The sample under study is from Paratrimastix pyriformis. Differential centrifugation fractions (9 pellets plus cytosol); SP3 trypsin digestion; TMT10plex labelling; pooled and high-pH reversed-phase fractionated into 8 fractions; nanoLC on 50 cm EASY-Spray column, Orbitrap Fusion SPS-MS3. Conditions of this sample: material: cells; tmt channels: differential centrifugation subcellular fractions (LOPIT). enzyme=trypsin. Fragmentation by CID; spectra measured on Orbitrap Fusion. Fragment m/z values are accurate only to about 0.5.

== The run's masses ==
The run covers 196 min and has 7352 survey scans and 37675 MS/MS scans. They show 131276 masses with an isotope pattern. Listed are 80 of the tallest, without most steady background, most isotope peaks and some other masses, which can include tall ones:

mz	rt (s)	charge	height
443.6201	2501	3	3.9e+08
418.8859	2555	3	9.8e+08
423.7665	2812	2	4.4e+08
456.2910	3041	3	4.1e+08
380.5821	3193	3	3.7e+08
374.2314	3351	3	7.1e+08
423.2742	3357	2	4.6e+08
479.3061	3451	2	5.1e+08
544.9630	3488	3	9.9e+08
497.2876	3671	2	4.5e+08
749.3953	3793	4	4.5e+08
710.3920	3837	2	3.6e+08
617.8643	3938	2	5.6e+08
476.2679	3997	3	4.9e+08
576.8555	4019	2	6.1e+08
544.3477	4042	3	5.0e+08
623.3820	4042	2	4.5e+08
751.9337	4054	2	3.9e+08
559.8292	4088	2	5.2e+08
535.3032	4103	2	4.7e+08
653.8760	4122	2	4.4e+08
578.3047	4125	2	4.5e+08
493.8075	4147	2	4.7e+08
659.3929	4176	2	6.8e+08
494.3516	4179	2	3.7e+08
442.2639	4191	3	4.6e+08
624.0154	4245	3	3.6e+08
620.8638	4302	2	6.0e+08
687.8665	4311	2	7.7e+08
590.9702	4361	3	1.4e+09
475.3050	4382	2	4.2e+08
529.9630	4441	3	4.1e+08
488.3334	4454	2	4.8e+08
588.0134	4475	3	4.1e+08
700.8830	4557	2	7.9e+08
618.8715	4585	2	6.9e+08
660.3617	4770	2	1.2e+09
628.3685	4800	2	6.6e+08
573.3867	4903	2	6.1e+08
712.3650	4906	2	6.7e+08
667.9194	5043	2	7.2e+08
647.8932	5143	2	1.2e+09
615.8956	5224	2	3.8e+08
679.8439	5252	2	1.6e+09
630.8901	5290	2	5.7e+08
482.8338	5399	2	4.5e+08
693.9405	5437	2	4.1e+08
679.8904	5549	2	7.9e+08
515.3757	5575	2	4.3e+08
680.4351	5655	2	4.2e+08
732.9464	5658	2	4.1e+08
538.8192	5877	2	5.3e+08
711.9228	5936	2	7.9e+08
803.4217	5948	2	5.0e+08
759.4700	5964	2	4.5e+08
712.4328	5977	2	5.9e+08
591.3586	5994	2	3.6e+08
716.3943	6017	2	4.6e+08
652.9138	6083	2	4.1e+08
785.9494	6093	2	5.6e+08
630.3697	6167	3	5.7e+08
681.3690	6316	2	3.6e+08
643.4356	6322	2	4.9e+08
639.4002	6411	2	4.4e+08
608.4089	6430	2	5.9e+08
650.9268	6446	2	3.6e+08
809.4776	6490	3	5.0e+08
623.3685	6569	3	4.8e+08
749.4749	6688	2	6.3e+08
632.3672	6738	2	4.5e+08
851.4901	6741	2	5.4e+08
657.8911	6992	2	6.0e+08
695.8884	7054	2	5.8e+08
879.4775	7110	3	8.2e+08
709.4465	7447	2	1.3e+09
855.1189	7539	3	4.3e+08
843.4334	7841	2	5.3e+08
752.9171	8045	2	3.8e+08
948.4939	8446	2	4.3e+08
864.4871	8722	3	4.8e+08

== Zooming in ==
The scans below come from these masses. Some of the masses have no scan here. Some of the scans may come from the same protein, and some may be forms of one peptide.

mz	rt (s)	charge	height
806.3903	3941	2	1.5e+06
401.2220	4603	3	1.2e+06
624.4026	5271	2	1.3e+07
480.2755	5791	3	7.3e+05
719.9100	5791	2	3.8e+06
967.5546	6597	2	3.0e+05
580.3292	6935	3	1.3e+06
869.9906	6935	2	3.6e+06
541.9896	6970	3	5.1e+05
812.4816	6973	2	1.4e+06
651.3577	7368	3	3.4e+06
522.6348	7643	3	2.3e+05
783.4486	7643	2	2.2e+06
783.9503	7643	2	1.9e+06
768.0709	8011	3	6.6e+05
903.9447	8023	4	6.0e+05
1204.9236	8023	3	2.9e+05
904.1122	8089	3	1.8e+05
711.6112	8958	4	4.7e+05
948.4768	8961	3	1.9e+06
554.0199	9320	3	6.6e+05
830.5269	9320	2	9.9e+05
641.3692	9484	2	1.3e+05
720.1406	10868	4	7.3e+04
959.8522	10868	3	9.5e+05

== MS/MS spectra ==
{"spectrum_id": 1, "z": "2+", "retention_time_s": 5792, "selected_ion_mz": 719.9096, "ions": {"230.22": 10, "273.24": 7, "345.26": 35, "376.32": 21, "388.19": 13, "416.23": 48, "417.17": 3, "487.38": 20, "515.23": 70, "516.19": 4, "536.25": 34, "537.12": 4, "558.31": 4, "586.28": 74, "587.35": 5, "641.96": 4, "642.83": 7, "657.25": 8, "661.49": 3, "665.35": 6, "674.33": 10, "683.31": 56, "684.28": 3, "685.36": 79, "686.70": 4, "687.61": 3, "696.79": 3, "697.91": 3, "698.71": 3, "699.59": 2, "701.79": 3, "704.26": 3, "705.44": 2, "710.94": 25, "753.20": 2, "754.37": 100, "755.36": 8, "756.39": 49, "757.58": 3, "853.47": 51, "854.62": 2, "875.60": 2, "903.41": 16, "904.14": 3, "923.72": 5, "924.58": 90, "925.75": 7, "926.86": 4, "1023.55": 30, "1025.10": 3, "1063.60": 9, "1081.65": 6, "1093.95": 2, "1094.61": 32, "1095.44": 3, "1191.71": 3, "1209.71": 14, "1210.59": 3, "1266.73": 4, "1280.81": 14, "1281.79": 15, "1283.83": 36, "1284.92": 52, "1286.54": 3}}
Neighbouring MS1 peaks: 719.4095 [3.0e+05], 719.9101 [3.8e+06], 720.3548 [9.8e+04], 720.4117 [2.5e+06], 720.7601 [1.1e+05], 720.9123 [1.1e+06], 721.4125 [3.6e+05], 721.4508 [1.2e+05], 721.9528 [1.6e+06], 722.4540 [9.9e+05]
Sequence: (+229.16)-N(+0.98)AVAVAFC(+57.02)K(+229.16) (prob. 99%)
What each peak is:
| m/z | ion |
|---|---|
| 345.26 | b1 |
| 376.32 | y1 |
| 388.19 | a2 |
| 416.23 | b2 |
| 417.17 | b2 isotope |
| 487.38 | a3 |
| 515.23 | b3 |
| 516.19 | b3 isotope |
| 536.25 | y2 |
| 537.12 | y2 isotope |
| 558.31 | a4 |
| 586.28 | b4 |
| 587.35 | b4 isotope |
| 665.35 | y3-H2O |
| 683.31 | y3 |
| 684.28 | y3 isotope |
| 685.36 | b5 |
| 710.94 | p-H2O²⁺ |
| 754.37 | y4 |
| 755.36 | y4 isotope |
| 756.39 | b6 |
| 757.58 | b6 isotope |
| 853.47 | y5 |
| 854.62 | y5 isotope |
| 875.60 | a7 |
| 903.41 | b7 |
| 924.58 | y6 |
| 925.75 | y6 isotope |
| 1023.55 | y7 |
| 1063.60 | b8 |
| 1094.61 | y8 |
| 1095.44 | y8 isotope |

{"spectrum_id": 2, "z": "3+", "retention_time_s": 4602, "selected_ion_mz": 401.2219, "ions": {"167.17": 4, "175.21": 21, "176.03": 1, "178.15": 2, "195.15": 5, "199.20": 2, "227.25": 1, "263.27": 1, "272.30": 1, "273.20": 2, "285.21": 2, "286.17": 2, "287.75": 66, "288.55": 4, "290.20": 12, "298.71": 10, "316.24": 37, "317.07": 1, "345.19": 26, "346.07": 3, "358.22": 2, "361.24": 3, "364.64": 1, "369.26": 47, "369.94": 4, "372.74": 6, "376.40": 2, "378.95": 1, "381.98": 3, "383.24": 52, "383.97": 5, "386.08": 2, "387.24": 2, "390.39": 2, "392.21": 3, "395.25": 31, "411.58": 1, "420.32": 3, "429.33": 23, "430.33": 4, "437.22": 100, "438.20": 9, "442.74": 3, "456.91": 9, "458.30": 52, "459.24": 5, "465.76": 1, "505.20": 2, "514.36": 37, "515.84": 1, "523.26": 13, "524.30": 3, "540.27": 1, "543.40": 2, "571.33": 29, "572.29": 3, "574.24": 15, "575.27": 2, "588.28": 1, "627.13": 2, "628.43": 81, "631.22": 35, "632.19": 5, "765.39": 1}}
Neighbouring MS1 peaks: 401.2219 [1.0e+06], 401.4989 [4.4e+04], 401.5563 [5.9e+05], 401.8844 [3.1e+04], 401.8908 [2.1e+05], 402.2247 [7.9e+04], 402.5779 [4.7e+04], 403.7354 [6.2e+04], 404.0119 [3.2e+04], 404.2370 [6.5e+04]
Sequence: (+229.16)-DLLGHFDR (prob. 99%)
What each peak is:
| m/z | ion |
|---|---|
| 175.21 | y1 |
| 287.75 | y4²⁺ |
| 290.20 | y2 |
| 316.24 | y5²⁺ |
| 345.19 | b1 |
| 372.74 | y6²⁺ |
| 383.24 | b5²⁺ |
| 395.25 | p-H2O³⁺ |
| 429.33 | y7²⁺ |
| 437.22 | y3 |
| 438.20 | y3 isotope |
| 456.91 | b6²⁺ |
| 458.30 | b2 |
| 459.24 | b2 isotope |
| 514.36 | b7²⁺ |
| 571.33 | b3 |
| 572.29 | b3 isotope |
| 574.24 | y4 |
| 575.27 | y4 isotope |
| 628.43 | b4 |
| 631.22 | y5 |
| 632.19 | y5 isotope |

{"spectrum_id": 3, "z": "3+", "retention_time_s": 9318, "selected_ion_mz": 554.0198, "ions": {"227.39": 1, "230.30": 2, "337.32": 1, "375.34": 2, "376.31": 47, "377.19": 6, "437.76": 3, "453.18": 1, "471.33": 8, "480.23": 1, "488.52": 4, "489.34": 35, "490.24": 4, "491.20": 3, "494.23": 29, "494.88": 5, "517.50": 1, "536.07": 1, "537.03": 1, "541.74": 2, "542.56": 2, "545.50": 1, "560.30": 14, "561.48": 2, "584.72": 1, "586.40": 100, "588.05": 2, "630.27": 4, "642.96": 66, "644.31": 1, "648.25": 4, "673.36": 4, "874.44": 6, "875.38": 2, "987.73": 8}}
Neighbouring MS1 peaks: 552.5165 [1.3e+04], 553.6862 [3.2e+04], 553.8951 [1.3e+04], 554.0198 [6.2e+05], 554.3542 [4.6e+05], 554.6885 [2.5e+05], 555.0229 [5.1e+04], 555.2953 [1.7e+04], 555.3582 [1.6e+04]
Sequence: (+229.16)-FASLPELLALK(+229.16) (prob. 99%)
What each peak is:
| m/z | ion |
|---|---|
| 376.31 | y1 |
| 437.76 | b6²⁺ |
| 471.33 | y2-H2O |
| 489.34 | y2 |
| 490.24 | y2 isotope |
| 494.23 | b7²⁺ |
| 560.30 | y3 |
| 561.48 | y3 isotope |
| 586.40 | b9²⁺ |
| 630.27 | b4-H2O |
| 648.25 | b4 |
| 673.36 | y4 |
| 874.44 | b6 |
| 875.38 | b6 isotope |
| 987.73 | b7 |

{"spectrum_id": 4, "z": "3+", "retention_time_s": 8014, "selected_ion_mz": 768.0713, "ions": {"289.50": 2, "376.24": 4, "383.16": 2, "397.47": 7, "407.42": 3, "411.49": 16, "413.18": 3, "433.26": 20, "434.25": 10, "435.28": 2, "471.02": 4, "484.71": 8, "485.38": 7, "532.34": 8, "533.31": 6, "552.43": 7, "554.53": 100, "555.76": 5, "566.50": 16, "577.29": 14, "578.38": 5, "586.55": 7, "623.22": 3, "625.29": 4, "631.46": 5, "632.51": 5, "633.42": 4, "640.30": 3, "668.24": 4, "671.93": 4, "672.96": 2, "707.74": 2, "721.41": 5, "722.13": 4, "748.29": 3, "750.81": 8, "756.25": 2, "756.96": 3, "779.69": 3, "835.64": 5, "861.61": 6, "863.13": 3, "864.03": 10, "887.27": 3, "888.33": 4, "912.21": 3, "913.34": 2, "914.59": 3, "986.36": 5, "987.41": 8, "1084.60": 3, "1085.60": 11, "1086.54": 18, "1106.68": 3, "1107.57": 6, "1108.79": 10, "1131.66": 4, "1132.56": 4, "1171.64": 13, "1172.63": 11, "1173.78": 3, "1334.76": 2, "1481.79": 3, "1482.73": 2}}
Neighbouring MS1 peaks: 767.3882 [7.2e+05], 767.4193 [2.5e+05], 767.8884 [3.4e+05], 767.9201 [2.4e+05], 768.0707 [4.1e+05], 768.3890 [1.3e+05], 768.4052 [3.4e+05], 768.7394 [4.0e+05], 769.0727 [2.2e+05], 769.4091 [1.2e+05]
Sequence: (+229.16)-LPHPFFYPNVIDSWNAR (prob. 99%)
What each peak is:
| m/z | ion |
|---|---|
| 411.49 | b5²⁺ |
| 566.50 | b7²⁺ |
| 577.29 | b3 or y10-H2O²⁺ |
| 586.55 | y10²⁺ |
| 671.93 | b9²⁺ |
| 721.41 | b10²⁺ |
| 748.29 | y6 |
| 835.64 | b12²⁺ |
| 861.61 | y7 |
| 1131.66 | b7 |
| 1171.64 | y10 |
| 1172.63 | y10 isotope |
| 1334.76 | y11 |
| 1481.79 | y12 |
| 1482.73 | y12 isotope |

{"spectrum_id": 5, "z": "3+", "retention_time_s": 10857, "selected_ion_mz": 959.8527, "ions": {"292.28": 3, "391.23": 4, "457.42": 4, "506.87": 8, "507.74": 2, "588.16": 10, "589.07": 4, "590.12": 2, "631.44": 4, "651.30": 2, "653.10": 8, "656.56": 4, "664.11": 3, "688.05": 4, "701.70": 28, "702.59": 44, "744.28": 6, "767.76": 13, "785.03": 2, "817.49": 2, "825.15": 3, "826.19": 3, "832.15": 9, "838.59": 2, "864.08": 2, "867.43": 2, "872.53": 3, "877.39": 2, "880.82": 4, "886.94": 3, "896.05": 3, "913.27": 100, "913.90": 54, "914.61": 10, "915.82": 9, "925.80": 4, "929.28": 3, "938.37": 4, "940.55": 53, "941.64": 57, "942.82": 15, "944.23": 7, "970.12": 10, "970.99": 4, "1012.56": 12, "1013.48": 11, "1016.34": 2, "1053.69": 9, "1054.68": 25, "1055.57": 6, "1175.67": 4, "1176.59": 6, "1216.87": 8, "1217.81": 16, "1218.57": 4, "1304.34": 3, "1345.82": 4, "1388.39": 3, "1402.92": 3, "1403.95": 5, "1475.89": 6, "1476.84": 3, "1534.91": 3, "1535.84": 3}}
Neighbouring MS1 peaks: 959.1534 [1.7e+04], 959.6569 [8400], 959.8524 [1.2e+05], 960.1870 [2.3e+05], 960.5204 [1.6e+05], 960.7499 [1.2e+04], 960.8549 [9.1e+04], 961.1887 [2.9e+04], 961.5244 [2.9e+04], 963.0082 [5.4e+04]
Sequence: (+229.16)-VAQQQEVYQVMQYIPVIEDIVR (prob. 90%)
What each peak is:
| m/z | ion |
|---|---|
| 506.87 | b7²⁺ |
| 631.44 | y5 |
| 656.56 | b4 |
| 767.76 | b11²⁺ |
| 913.27 | b13²⁺ |
| 940.55 | y8 |
| 1012.56 | b7 |
| 1053.69 | y9 |
| 1216.87 | y10 |
| 1402.92 | b10 |
| 1475.89 | y12 |
| 1476.84 | y12 isotope |

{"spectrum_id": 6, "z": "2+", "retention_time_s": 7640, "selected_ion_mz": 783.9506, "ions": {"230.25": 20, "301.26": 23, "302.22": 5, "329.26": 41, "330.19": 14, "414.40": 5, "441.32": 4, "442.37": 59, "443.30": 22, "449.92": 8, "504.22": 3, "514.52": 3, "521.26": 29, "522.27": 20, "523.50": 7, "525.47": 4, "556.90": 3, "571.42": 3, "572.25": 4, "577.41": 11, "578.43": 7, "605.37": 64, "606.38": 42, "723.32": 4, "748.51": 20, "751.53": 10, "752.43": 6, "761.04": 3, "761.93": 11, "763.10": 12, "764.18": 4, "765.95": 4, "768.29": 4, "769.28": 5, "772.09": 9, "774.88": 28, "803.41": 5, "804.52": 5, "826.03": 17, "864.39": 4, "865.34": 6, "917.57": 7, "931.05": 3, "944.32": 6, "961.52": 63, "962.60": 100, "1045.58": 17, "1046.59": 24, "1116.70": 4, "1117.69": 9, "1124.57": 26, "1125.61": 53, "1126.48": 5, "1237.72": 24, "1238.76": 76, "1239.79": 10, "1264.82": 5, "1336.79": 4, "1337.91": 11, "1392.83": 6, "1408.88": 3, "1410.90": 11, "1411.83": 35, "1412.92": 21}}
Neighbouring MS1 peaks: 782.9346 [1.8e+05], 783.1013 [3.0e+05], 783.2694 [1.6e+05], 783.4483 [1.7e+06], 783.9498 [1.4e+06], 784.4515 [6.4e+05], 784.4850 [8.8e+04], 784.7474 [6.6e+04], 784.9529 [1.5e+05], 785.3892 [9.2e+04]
Sequence: (+229.16)-VLYPTLEAFGAR picked at isotope +1 (prob. 99%)
What each peak is:
| m/z | ion |
|---|---|
| 301.26 | a1 |
| 329.26 | b1 |
| 414.40 | a2 |
| 442.37 | b2 |
| 443.30 | b2 isotope |
| 504.22 | y5-NH3 |
| 521.26 | y5 |
| 577.41 | a3 |
| 605.37 | b3 |
| 803.41 | b5 |
| 864.39 | y8 |
| 961.52 | y9 |
| 1045.58 | b7 |
| 1116.70 | b8 |
| 1124.57 | y10 |
| 1237.72 | y11 |

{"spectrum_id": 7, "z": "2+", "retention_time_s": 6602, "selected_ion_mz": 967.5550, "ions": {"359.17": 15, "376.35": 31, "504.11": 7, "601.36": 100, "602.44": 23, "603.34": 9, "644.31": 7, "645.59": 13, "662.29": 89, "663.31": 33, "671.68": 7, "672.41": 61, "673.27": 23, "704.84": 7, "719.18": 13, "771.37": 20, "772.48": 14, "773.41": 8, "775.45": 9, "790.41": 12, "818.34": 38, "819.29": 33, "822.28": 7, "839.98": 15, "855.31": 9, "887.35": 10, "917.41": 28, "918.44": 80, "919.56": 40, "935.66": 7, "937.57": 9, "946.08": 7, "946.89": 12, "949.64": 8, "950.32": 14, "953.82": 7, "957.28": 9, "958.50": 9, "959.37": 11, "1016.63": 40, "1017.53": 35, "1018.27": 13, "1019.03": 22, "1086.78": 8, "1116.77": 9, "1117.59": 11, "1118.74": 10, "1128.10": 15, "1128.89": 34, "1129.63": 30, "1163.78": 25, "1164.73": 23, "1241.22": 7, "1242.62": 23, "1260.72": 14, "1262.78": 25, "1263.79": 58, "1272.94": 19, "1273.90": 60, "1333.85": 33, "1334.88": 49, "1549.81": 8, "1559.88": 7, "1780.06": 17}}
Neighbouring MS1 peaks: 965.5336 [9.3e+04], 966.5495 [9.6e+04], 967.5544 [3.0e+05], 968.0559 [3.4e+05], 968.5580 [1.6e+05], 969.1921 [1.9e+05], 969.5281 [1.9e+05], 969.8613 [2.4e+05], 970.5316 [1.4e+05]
Sequence: (+229.16)-ESTDGVVVFVAPQK(+229.16) (prob. 99%)
What each peak is:
| m/z | ion |
|---|---|
| 359.17 | b1 |
| 376.35 | y1 |
| 504.11 | y2 |
| 601.36 | y3 |
| 602.44 | y3 isotope |
| 644.31 | b4-H2O |
| 662.29 | b4 |
| 663.31 | b4 isotope |
| 672.41 | y4 |
| 673.27 | y4 isotope |
| 719.18 | b5 |
| 771.37 | y5 |
| 790.41 | a6 |
| 818.34 | b6 |
| 917.41 | b7 |
| 918.44 | y6 |
| 919.56 | y6 isotope |
| 959.37 | p-NH3²⁺ |
| 1016.63 | b8 |
| 1116.77 | y8 |
| 1163.78 | b9 |
| 1164.73 | b9 isotope |
| 1262.78 | b10 |
| 1272.94 | y10 |
| 1333.85 | b11 |

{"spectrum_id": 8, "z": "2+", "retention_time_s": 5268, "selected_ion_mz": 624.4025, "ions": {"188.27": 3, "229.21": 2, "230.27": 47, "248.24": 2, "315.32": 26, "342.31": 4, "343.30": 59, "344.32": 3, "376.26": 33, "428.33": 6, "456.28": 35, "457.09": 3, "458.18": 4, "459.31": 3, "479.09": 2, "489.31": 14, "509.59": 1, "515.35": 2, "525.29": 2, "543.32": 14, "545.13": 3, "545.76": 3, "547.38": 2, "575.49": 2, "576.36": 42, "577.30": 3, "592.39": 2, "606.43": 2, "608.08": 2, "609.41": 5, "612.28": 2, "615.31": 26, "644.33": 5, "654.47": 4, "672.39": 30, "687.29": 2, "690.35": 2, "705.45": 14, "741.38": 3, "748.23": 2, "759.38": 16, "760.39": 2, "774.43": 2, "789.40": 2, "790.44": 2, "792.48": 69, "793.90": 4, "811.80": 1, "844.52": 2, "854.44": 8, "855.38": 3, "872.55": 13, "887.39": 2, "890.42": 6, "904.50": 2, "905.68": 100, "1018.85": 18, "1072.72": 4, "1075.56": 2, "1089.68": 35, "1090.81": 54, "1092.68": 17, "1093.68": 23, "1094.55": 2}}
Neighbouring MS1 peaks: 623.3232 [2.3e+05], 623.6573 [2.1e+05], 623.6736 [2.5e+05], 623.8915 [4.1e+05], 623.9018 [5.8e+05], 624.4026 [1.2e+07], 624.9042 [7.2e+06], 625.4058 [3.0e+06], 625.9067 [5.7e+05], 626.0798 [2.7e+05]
Sequence: (+229.16)-IISESIK(+229.16) (prob. 99%)
What each peak is:
| m/z | ion |
|---|---|
| 315.32 | a1 |
| 343.30 | b1 |
| 376.26 | y1 |
| 428.33 | a2 |
| 456.28 | b2 |
| 457.09 | b2 isotope |
| 489.31 | y2 |
| 515.35 | a3 |
| 525.29 | b3-H2O |
| 543.32 | b3 |
| 576.36 | y3 |
| 577.30 | y3 isotope |
| 615.31 | p-H2O²⁺ |
| 644.33 | a4 |
| 654.47 | b4-H2O |
| 672.39 | b4 |
| 705.45 | y4 |
| 741.38 | b5-H2O |
| 759.38 | b5 |
| 760.39 | b5 isotope |
| 774.43 | y5-H2O |
| 792.48 | y5 |
| 844.52 | a6 |
| 854.44 | b6-H2O |
| 855.38 | b6-H2O isotope |
| 872.55 | b6 |
| 905.68 | y6 |

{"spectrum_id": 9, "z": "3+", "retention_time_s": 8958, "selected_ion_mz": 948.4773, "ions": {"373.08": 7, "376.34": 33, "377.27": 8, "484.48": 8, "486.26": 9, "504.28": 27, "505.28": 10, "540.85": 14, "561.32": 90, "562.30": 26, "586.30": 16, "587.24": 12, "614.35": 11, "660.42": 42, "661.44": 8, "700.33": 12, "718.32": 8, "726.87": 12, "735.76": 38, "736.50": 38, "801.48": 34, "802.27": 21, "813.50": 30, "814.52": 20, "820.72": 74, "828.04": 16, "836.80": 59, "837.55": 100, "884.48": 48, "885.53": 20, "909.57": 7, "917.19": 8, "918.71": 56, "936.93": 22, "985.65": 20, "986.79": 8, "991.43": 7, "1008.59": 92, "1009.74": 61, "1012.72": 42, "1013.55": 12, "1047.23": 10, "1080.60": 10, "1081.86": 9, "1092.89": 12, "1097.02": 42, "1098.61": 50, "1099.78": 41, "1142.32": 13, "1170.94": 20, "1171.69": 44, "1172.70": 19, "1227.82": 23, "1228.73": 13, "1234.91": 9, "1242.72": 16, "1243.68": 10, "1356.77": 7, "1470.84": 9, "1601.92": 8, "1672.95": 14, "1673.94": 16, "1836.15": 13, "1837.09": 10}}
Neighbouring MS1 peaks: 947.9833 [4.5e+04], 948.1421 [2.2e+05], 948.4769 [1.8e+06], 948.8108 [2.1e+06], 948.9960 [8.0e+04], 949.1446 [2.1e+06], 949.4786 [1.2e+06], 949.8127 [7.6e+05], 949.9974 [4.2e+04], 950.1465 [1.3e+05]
Sequence: (+229.16)-QLNDIATLEQDMAYGMC(+57.02)VGQK(+229.16) (prob. 99%)
What each peak is:
| m/z | ion |
|---|---|
| 376.34 | y1 |
| 377.27 | y1 isotope |
| 486.26 | y2-H2O |
| 504.28 | y2 |
| 505.28 | y2 isotope |
| 561.32 | y3 |
| 562.30 | y3 isotope |
| 586.30 | y8²⁺ |
| 614.35 | b9²⁺ |
| 660.42 | y4 |
| 661.44 | y4 isotope |
| 700.33 | b4 |
| 726.87 | b11-H2O²⁺ |
| 735.76 | b11²⁺ |
| 801.48 | b12²⁺ |
| 813.50 | b5 |
| 814.52 | b5 isotope |
| 820.72 | y5 |
| 828.04 | b13-H2O²⁺ |
| 836.80 | b13²⁺ |
| 884.48 | b6 |
| 885.53 | b6 isotope |
| 909.57 | b14-H2O²⁺ |
| 918.71 | b14²⁺ |
| 985.65 | b7 |
| 986.79 | b7 isotope |
| 991.43 | y7-NH3 |
| 1008.59 | y7 |
| 1009.74 | y7 isotope |
| 1012.72 | b16²⁺ |
| 1080.60 | b8-H2O |
| 1092.89 | b17²⁺ |
| 1098.61 | b8 |
| 1099.78 | b8 isotope |
| 1142.32 | b18²⁺ |
| 1170.94 | b19²⁺ |
| 1171.69 | y8 |
| 1172.70 | y8 isotope |
| 1227.82 | b9 |
| 1228.73 | b9 isotope |
| 1234.91 | b20²⁺ or y20-H2O²⁺ |
| 1242.72 | y9 |
| 1356.77 | y10-NH3 |
| 1470.84 | b11 |
| 1601.92 | b12 |
| 1672.95 | b13 |
| 1673.94 | b13 isotope |
| 1836.15 | b14 |
| 1837.09 | b14 isotope |

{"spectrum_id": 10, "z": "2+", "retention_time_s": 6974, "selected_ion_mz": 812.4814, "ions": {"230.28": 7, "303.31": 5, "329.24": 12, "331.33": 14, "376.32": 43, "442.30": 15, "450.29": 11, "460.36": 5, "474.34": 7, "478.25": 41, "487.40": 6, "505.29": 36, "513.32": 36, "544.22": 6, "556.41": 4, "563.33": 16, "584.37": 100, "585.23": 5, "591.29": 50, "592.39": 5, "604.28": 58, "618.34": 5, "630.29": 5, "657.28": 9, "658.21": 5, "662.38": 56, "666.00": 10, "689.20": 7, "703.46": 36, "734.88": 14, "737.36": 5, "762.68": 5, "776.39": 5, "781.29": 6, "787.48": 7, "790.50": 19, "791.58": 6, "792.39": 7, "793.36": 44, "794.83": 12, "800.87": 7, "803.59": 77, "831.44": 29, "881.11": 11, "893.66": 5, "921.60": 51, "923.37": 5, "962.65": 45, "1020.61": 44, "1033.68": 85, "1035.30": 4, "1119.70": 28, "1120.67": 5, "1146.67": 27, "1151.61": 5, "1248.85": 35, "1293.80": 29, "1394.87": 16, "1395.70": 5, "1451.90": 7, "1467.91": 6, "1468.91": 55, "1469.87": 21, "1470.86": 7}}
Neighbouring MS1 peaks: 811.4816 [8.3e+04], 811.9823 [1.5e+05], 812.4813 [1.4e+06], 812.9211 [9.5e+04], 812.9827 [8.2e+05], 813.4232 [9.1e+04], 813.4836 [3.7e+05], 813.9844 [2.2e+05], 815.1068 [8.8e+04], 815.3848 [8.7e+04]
Sequence: (+229.16)-TFIAMQVVEK(+229.16) (prob. 99%)
What each peak is:
| m/z | ion |
|---|---|
| 303.31 | a1 |
| 331.33 | b1 |
| 376.32 | y1 |
| 450.29 | a2 |
| 460.36 | b2-H2O |
| 478.25 | b2 |
| 487.40 | y2-H2O |
| 505.29 | y2 |
| 563.33 | a3 |
| 591.29 | b3 |
| 592.39 | b3 isotope |
| 604.28 | y3 |
| 662.38 | b4 |
| 703.46 | y4 |
| 793.36 | b5 |
| 803.59 | p-H2O²⁺ |
| 831.44 | y5 |
| 893.66 | a6 |
| 921.60 | b6 |
| 962.65 | y6 |
| 1020.61 | b7 |
| 1033.68 | y7 |
| 1119.70 | b8 |
| 1120.67 | b8 isotope |
| 1146.67 | y8 |
| 1248.85 | b9 |
| 1293.80 | y9 |

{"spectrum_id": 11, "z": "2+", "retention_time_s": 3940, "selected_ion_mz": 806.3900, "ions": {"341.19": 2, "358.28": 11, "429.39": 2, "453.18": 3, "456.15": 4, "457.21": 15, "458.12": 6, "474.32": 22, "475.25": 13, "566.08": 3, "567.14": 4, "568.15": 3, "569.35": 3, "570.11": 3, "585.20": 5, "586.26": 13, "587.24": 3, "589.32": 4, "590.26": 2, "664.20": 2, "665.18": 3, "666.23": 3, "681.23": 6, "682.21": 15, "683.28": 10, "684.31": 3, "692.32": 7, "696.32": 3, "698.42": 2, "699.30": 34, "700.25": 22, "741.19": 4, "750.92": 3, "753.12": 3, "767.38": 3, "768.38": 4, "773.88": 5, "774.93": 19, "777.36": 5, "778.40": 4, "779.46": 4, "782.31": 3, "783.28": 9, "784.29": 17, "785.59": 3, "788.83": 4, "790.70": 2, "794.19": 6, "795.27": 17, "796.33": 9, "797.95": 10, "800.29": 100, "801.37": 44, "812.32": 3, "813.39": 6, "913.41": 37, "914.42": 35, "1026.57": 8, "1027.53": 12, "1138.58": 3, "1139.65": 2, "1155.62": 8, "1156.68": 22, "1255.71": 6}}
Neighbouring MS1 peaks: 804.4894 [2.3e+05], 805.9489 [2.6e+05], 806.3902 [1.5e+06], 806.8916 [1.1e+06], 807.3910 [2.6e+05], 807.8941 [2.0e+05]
Sequence: NDQVEIIPNDQGNR (prob. 99%)
What each peak is:
| m/z | ion |
|---|---|
| 341.19 | b3-NH3 |
| 358.28 | b3 |
| 456.15 | y4-H2O |
| 457.21 | b4 |
| 458.12 | b4 isotope |
| 474.32 | y4 |
| 586.26 | b5 |
| 587.24 | b5 isotope |
| 589.32 | y5 |
| 682.21 | b6-NH3 |
| 699.30 | b6 |
| 782.31 | y7-H2O |
| 783.28 | y7-NH3 |
| 800.29 | y7 |
| 801.37 | y7 isotope |
| 812.32 | b7 |
| 913.41 | y8 |
| 1026.57 | y9 |
| 1155.62 | y10 |

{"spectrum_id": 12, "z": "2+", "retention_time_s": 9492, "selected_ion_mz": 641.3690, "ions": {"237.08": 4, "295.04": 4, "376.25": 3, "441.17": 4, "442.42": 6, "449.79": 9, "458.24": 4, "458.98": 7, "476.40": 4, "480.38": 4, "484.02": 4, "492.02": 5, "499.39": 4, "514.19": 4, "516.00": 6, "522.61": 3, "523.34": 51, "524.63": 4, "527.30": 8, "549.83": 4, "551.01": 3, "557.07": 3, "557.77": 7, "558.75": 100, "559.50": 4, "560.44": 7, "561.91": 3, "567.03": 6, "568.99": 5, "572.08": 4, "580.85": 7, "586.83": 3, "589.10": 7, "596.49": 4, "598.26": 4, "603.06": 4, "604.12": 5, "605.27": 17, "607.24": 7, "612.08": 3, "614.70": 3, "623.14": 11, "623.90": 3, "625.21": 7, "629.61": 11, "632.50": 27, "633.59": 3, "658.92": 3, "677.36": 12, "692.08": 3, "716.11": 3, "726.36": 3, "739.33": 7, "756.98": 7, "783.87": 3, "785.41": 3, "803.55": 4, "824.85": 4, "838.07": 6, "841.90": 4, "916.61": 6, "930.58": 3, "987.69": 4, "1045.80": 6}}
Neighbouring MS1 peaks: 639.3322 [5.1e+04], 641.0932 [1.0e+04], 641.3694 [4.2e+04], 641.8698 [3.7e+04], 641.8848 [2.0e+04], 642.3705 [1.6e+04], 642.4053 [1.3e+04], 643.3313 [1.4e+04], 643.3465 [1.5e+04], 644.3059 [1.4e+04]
Sequence: (+229.16)-VLYPTLEAF (prob. 70%)
What each peak is:
| m/z | ion |
|---|---|
| 237.08 | y2 |
| 442.42 | b2 |
| 605.27 | b3 |
| 632.50 | p-H2O²⁺ |
| 677.36 | y6 |
| 803.55 | b5 |
| 916.61 | b6 |

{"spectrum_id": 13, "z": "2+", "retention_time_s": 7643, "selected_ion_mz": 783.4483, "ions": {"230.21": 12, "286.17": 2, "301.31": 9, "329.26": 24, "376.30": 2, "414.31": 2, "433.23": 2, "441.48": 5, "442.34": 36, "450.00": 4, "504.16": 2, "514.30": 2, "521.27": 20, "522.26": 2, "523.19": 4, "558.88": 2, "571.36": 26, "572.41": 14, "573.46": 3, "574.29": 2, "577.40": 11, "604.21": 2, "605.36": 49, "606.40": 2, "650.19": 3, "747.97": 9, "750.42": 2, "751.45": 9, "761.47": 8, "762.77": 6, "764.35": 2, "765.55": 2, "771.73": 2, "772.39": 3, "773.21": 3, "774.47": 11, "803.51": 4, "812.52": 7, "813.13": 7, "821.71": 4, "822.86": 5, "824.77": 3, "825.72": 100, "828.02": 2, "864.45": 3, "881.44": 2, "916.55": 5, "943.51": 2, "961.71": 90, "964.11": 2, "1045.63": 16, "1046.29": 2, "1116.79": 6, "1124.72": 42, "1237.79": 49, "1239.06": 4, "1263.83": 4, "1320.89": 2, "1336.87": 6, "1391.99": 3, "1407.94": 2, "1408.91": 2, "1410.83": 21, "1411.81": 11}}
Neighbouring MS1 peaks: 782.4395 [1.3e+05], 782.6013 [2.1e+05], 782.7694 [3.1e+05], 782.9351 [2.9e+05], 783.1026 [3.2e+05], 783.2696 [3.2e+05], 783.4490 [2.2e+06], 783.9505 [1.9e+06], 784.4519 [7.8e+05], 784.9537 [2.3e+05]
Sequence: (+229.16)-VLYPTLEAFGAR (prob. 99%)
What each peak is:
| m/z | ion |
|---|---|
| 286.17 | y3-NH3 |
| 301.31 | a1 |
| 329.26 | b1 |
| 414.31 | a2 |
| 433.23 | y4-NH3 |
| 442.34 | b2 |
| 521.27 | y5 |
| 522.26 | y5 isotope |
| 577.40 | a3 |
| 605.36 | b3 |
| 606.40 | b3 isotope |
| 774.47 | p-H2O²⁺ |
| 803.51 | b5 |
| 864.45 | y8 |
| 916.55 | b6 |
| 943.51 | y9-H2O |
| 961.71 | y9 |
| 1045.63 | b7 |
| 1116.79 | b8 |
| 1124.72 | y10 |
| 1237.79 | y11 |
| 1263.83 | b9 |
| 1320.89 | b10 |

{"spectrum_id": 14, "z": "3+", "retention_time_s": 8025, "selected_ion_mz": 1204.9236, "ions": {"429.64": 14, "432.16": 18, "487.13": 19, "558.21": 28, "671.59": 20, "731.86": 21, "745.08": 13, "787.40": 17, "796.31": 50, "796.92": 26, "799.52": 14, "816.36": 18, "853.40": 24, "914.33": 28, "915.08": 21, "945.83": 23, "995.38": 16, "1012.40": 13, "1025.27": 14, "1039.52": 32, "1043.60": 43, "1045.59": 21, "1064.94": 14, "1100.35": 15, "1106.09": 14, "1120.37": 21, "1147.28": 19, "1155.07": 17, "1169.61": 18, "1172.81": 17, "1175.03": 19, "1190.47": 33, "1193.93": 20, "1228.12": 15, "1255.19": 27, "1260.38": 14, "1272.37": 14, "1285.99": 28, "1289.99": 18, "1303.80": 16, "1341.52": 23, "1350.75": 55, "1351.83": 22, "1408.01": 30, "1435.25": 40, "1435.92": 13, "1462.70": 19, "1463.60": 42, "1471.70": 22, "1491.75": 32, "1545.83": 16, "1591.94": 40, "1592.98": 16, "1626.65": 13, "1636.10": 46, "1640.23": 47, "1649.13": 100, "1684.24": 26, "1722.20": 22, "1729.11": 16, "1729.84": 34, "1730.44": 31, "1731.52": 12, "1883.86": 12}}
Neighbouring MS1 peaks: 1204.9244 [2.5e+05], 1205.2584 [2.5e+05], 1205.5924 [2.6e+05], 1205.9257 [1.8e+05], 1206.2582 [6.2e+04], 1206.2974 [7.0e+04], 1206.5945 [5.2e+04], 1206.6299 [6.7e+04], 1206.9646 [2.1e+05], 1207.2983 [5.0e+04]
Sequence: (+229.16)-ISGALQDEFLQNMTEDEK(+229.16)C(+57.02)EALAEDAAR (prob. 99%)
What each peak is:
| m/z | ion |
|---|---|
| 432.16 | y4 |
| 487.13 | b3 |
| 558.21 | b4 |
| 731.86 | y11²⁺ |
| 796.31 | y12²⁺ |
| 799.52 | b6 |
| 816.36 | y8 |
| 914.33 | b7 |
| 1043.60 | b8 |
| 1190.47 | b9 |
| 1285.99 | y20²⁺ |
| 1303.80 | b10 |
| 1408.01 | y22²⁺ |
| 1462.70 | y11 |
| 1471.70 | y23²⁺ |
| 1545.83 | b12 |
| 1636.10 | y27²⁺ |
| 1640.23 | b25-H2O²⁺ or b25-NH3²⁺ |
| 1649.13 | b25²⁺ |
| 1684.24 | b26²⁺ |

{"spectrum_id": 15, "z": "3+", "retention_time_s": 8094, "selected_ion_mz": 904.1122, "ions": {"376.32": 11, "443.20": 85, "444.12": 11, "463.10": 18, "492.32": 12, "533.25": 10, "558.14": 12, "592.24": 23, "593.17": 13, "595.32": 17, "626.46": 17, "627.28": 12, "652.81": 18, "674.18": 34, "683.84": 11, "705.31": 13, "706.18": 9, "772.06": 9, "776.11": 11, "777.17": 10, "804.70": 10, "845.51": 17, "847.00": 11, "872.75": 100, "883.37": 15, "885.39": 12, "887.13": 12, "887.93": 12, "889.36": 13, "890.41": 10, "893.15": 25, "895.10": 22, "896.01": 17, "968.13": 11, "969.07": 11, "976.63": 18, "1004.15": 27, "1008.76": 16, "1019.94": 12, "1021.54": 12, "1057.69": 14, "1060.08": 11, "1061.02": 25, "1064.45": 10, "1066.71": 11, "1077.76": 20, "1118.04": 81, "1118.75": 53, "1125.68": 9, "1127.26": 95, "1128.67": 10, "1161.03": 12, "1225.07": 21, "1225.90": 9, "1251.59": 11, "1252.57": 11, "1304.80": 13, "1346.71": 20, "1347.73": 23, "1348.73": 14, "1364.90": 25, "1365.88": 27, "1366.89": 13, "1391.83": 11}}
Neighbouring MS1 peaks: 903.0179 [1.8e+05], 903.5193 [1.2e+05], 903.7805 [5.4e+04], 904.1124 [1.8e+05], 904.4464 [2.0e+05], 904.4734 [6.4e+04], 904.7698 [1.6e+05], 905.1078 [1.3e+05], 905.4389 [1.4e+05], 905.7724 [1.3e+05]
Sequence: (+229.16)-VLTC(+57.02)AAYGGELPEC(+57.02)ALALEAGC(+57.02)R (prob. 99%)
What each peak is:
| m/z | ion |
|---|---|
| 463.10 | y4 |
| 592.24 | y5 |
| 674.18 | y12²⁺ or b11-H2O²⁺ |
| 705.31 | y6 |
| 845.51 | b6 |
| 889.36 | y8 |
| 968.13 | b16²⁺ |
| 969.07 | y18²⁺ |
| 1008.76 | b7 |
| 1060.08 | b18²⁺ |
| 1251.59 | b10 |
| 1346.71 | y12 |
| 1364.90 | b11 |
| 1365.88 | b11 isotope |

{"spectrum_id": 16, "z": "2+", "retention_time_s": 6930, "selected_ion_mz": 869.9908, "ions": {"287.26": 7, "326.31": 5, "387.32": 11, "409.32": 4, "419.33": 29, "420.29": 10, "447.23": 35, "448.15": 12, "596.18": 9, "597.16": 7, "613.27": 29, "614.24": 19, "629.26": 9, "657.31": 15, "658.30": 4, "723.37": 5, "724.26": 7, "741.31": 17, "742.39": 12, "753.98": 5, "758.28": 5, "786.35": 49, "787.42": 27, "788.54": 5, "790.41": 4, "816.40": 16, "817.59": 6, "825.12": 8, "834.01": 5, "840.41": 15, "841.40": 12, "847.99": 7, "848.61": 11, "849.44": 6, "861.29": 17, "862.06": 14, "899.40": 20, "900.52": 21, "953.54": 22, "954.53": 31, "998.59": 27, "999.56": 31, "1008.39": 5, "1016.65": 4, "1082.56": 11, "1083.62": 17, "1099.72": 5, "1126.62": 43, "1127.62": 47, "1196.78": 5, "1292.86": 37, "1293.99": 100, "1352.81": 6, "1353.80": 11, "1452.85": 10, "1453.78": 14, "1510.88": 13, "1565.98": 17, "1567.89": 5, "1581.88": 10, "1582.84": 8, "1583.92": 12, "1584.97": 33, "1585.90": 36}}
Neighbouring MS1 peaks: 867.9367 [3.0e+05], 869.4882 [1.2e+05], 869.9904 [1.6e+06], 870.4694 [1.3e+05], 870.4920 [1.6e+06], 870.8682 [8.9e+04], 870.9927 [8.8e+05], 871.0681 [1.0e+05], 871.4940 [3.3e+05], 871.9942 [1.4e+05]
Sequence: (+229.16)-GC(+57.02)PIELVQPEVLR (prob. 99%)
What each peak is:
| m/z | ion |
|---|---|
| 287.26 | b1 |
| 387.32 | y3 |
| 419.33 | a2 |
| 447.23 | b2 |
| 448.15 | b2 isotope |
| 613.27 | y5 |
| 629.26 | a4 |
| 657.31 | b4 |
| 658.30 | b4 isotope |
| 723.37 | y6-H2O |
| 741.31 | y6 |
| 758.28 | a5 |
| 786.35 | b5 |
| 787.42 | b5 isotope |
| 840.41 | y7 |
| 899.40 | b6 |
| 953.54 | y8 |
| 998.59 | b7 |
| 1082.56 | y9 |
| 1126.62 | b8 |
| 1292.86 | y11 |
| 1352.81 | b10 |
| 1452.85 | y12 |

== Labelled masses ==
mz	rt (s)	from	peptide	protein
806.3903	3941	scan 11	NDQVEIIPNDQGNR	Uncharacterized protein (A0ABQ8UW42)
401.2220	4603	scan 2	(+229.16)-DLLGHFDR	40S ribosomal protein S16-1 (A0ABQ8UHB8)
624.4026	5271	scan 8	(+229.16)-IISESIK(+229.16)	Uncharacterized protein (A0ABQ8UW42)
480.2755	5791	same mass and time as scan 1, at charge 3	(+229.16)-N(+0.98)AVAVAFC(+57.02)K(+229.16)	40S ribosomal protein S16-1 (A0ABQ8UHB8)
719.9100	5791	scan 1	(+229.16)-N(+0.98)AVAVAFC(+57.02)K(+229.16)	40S ribosomal protein S16-1 (A0ABQ8UHB8)
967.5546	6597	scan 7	(+229.16)-ESTDGVVVFVAPQK(+229.16)	Dead deah box helicase (A0ABQ8UQE9)
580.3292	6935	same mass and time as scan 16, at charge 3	(+229.16)-GC(+57.02)PIELVQPEVLR	40S ribosomal protein S16-1 (A0ABQ8UHB8)
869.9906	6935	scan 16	(+229.16)-GC(+57.02)PIELVQPEVLR	40S ribosomal protein S16-1 (A0ABQ8UHB8)
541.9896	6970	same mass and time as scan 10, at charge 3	(+229.16)-TFIAMQVVEK(+229.16)	Dead deah box helicase (A0ABQ8UQE9)
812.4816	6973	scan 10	(+229.16)-TFIAMQVVEK(+229.16)	Dead deah box helicase (A0ABQ8UQE9)
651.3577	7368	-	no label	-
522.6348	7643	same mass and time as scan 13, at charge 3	(+229.16)-VLYPTLEAFGAR	Dead deah box helicase (A0ABQ8UQE9)
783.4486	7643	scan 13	(+229.16)-VLYPTLEAFGAR	Dead deah box helicase (A0ABQ8UQE9)
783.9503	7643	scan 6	(+229.16)-VLYPTLEAFGAR picked at isotope +1	Dead deah box helicase (A0ABQ8UQE9)
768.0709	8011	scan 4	(+229.16)-LPHPFFYPNVIDSWNAR	Dead deah box helicase (A0ABQ8UQE9)
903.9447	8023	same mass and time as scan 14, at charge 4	(+229.16)-ISGALQDEFLQNMTEDEK(+229.16)C(+57.02)EALAEDAAR	Dead deah box helicase (A0ABQ8UQE9)
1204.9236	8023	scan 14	(+229.16)-ISGALQDEFLQNMTEDEK(+229.16)C(+57.02)EALAEDAAR	Dead deah box helicase (A0ABQ8UQE9)
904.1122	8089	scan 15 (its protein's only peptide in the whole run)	(+229.16)-VLTC(+57.02)AAYGGELPEC(+57.02)ALALEAGC(+57.02)R	Protein kinase domain-containing protein (A0ABQ8UPG7) (rests on one peptide)
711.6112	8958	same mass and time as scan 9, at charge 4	(+229.16)-QLNDIATLEQDMAYGMC(+57.02)VGQK(+229.16)	Uncharacterized protein (A0ABQ8UW42)
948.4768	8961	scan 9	(+229.16)-QLNDIATLEQDMAYGMC(+57.02)VGQK(+229.16)	Uncharacterized protein (A0ABQ8UW42)
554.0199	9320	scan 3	(+229.16)-FASLPELLALK(+229.16)	Dead deah box helicase (A0ABQ8UQE9)
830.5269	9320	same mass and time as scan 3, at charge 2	(+229.16)-FASLPELLALK(+229.16)	Dead deah box helicase (A0ABQ8UQE9)
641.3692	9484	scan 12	(+229.16)-VLYPTLEAF (uncertain)	Dead deah box helicase (A0ABQ8UQE9), if the peptide is right
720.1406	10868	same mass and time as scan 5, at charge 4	(+229.16)-VAQQQEVYQVMQYIPVIEDIVR	Uncharacterized protein (A0ABQ8UW42)
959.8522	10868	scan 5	(+229.16)-VAQQQEVYQVMQYIPVIEDIVR	Uncharacterized protein (A0ABQ8UW42)

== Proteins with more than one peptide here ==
- Scans 1, 2 and 16: 3 peptides of 40S ribosomal protein S16-1 (PAPYR_5594, A0ABQ8UHB8). These scans cover residues 16-24, 34-46 and 108-115 of its 144 residues.
- Scans 3, 4, 6, 7, 10, 13 and 14: 6 peptides of Dead deah box helicase (PAPYR_3135, A0ABQ8UQE9). These scans cover residues 1335-1351, 1916-1927, 2157-2166, 2170-2183, 2993-3003 and 3066-3093 of its 3163 residues. Scan 12 may belong here too.
- Scans 5, 8, 9 and 11: 4 peptides of Uncharacterized protein (PAPYR_829, A0ABQ8UW42). These scans cover residues 96-102, 436-456, 543-564 and 707-720 of its 898 residues.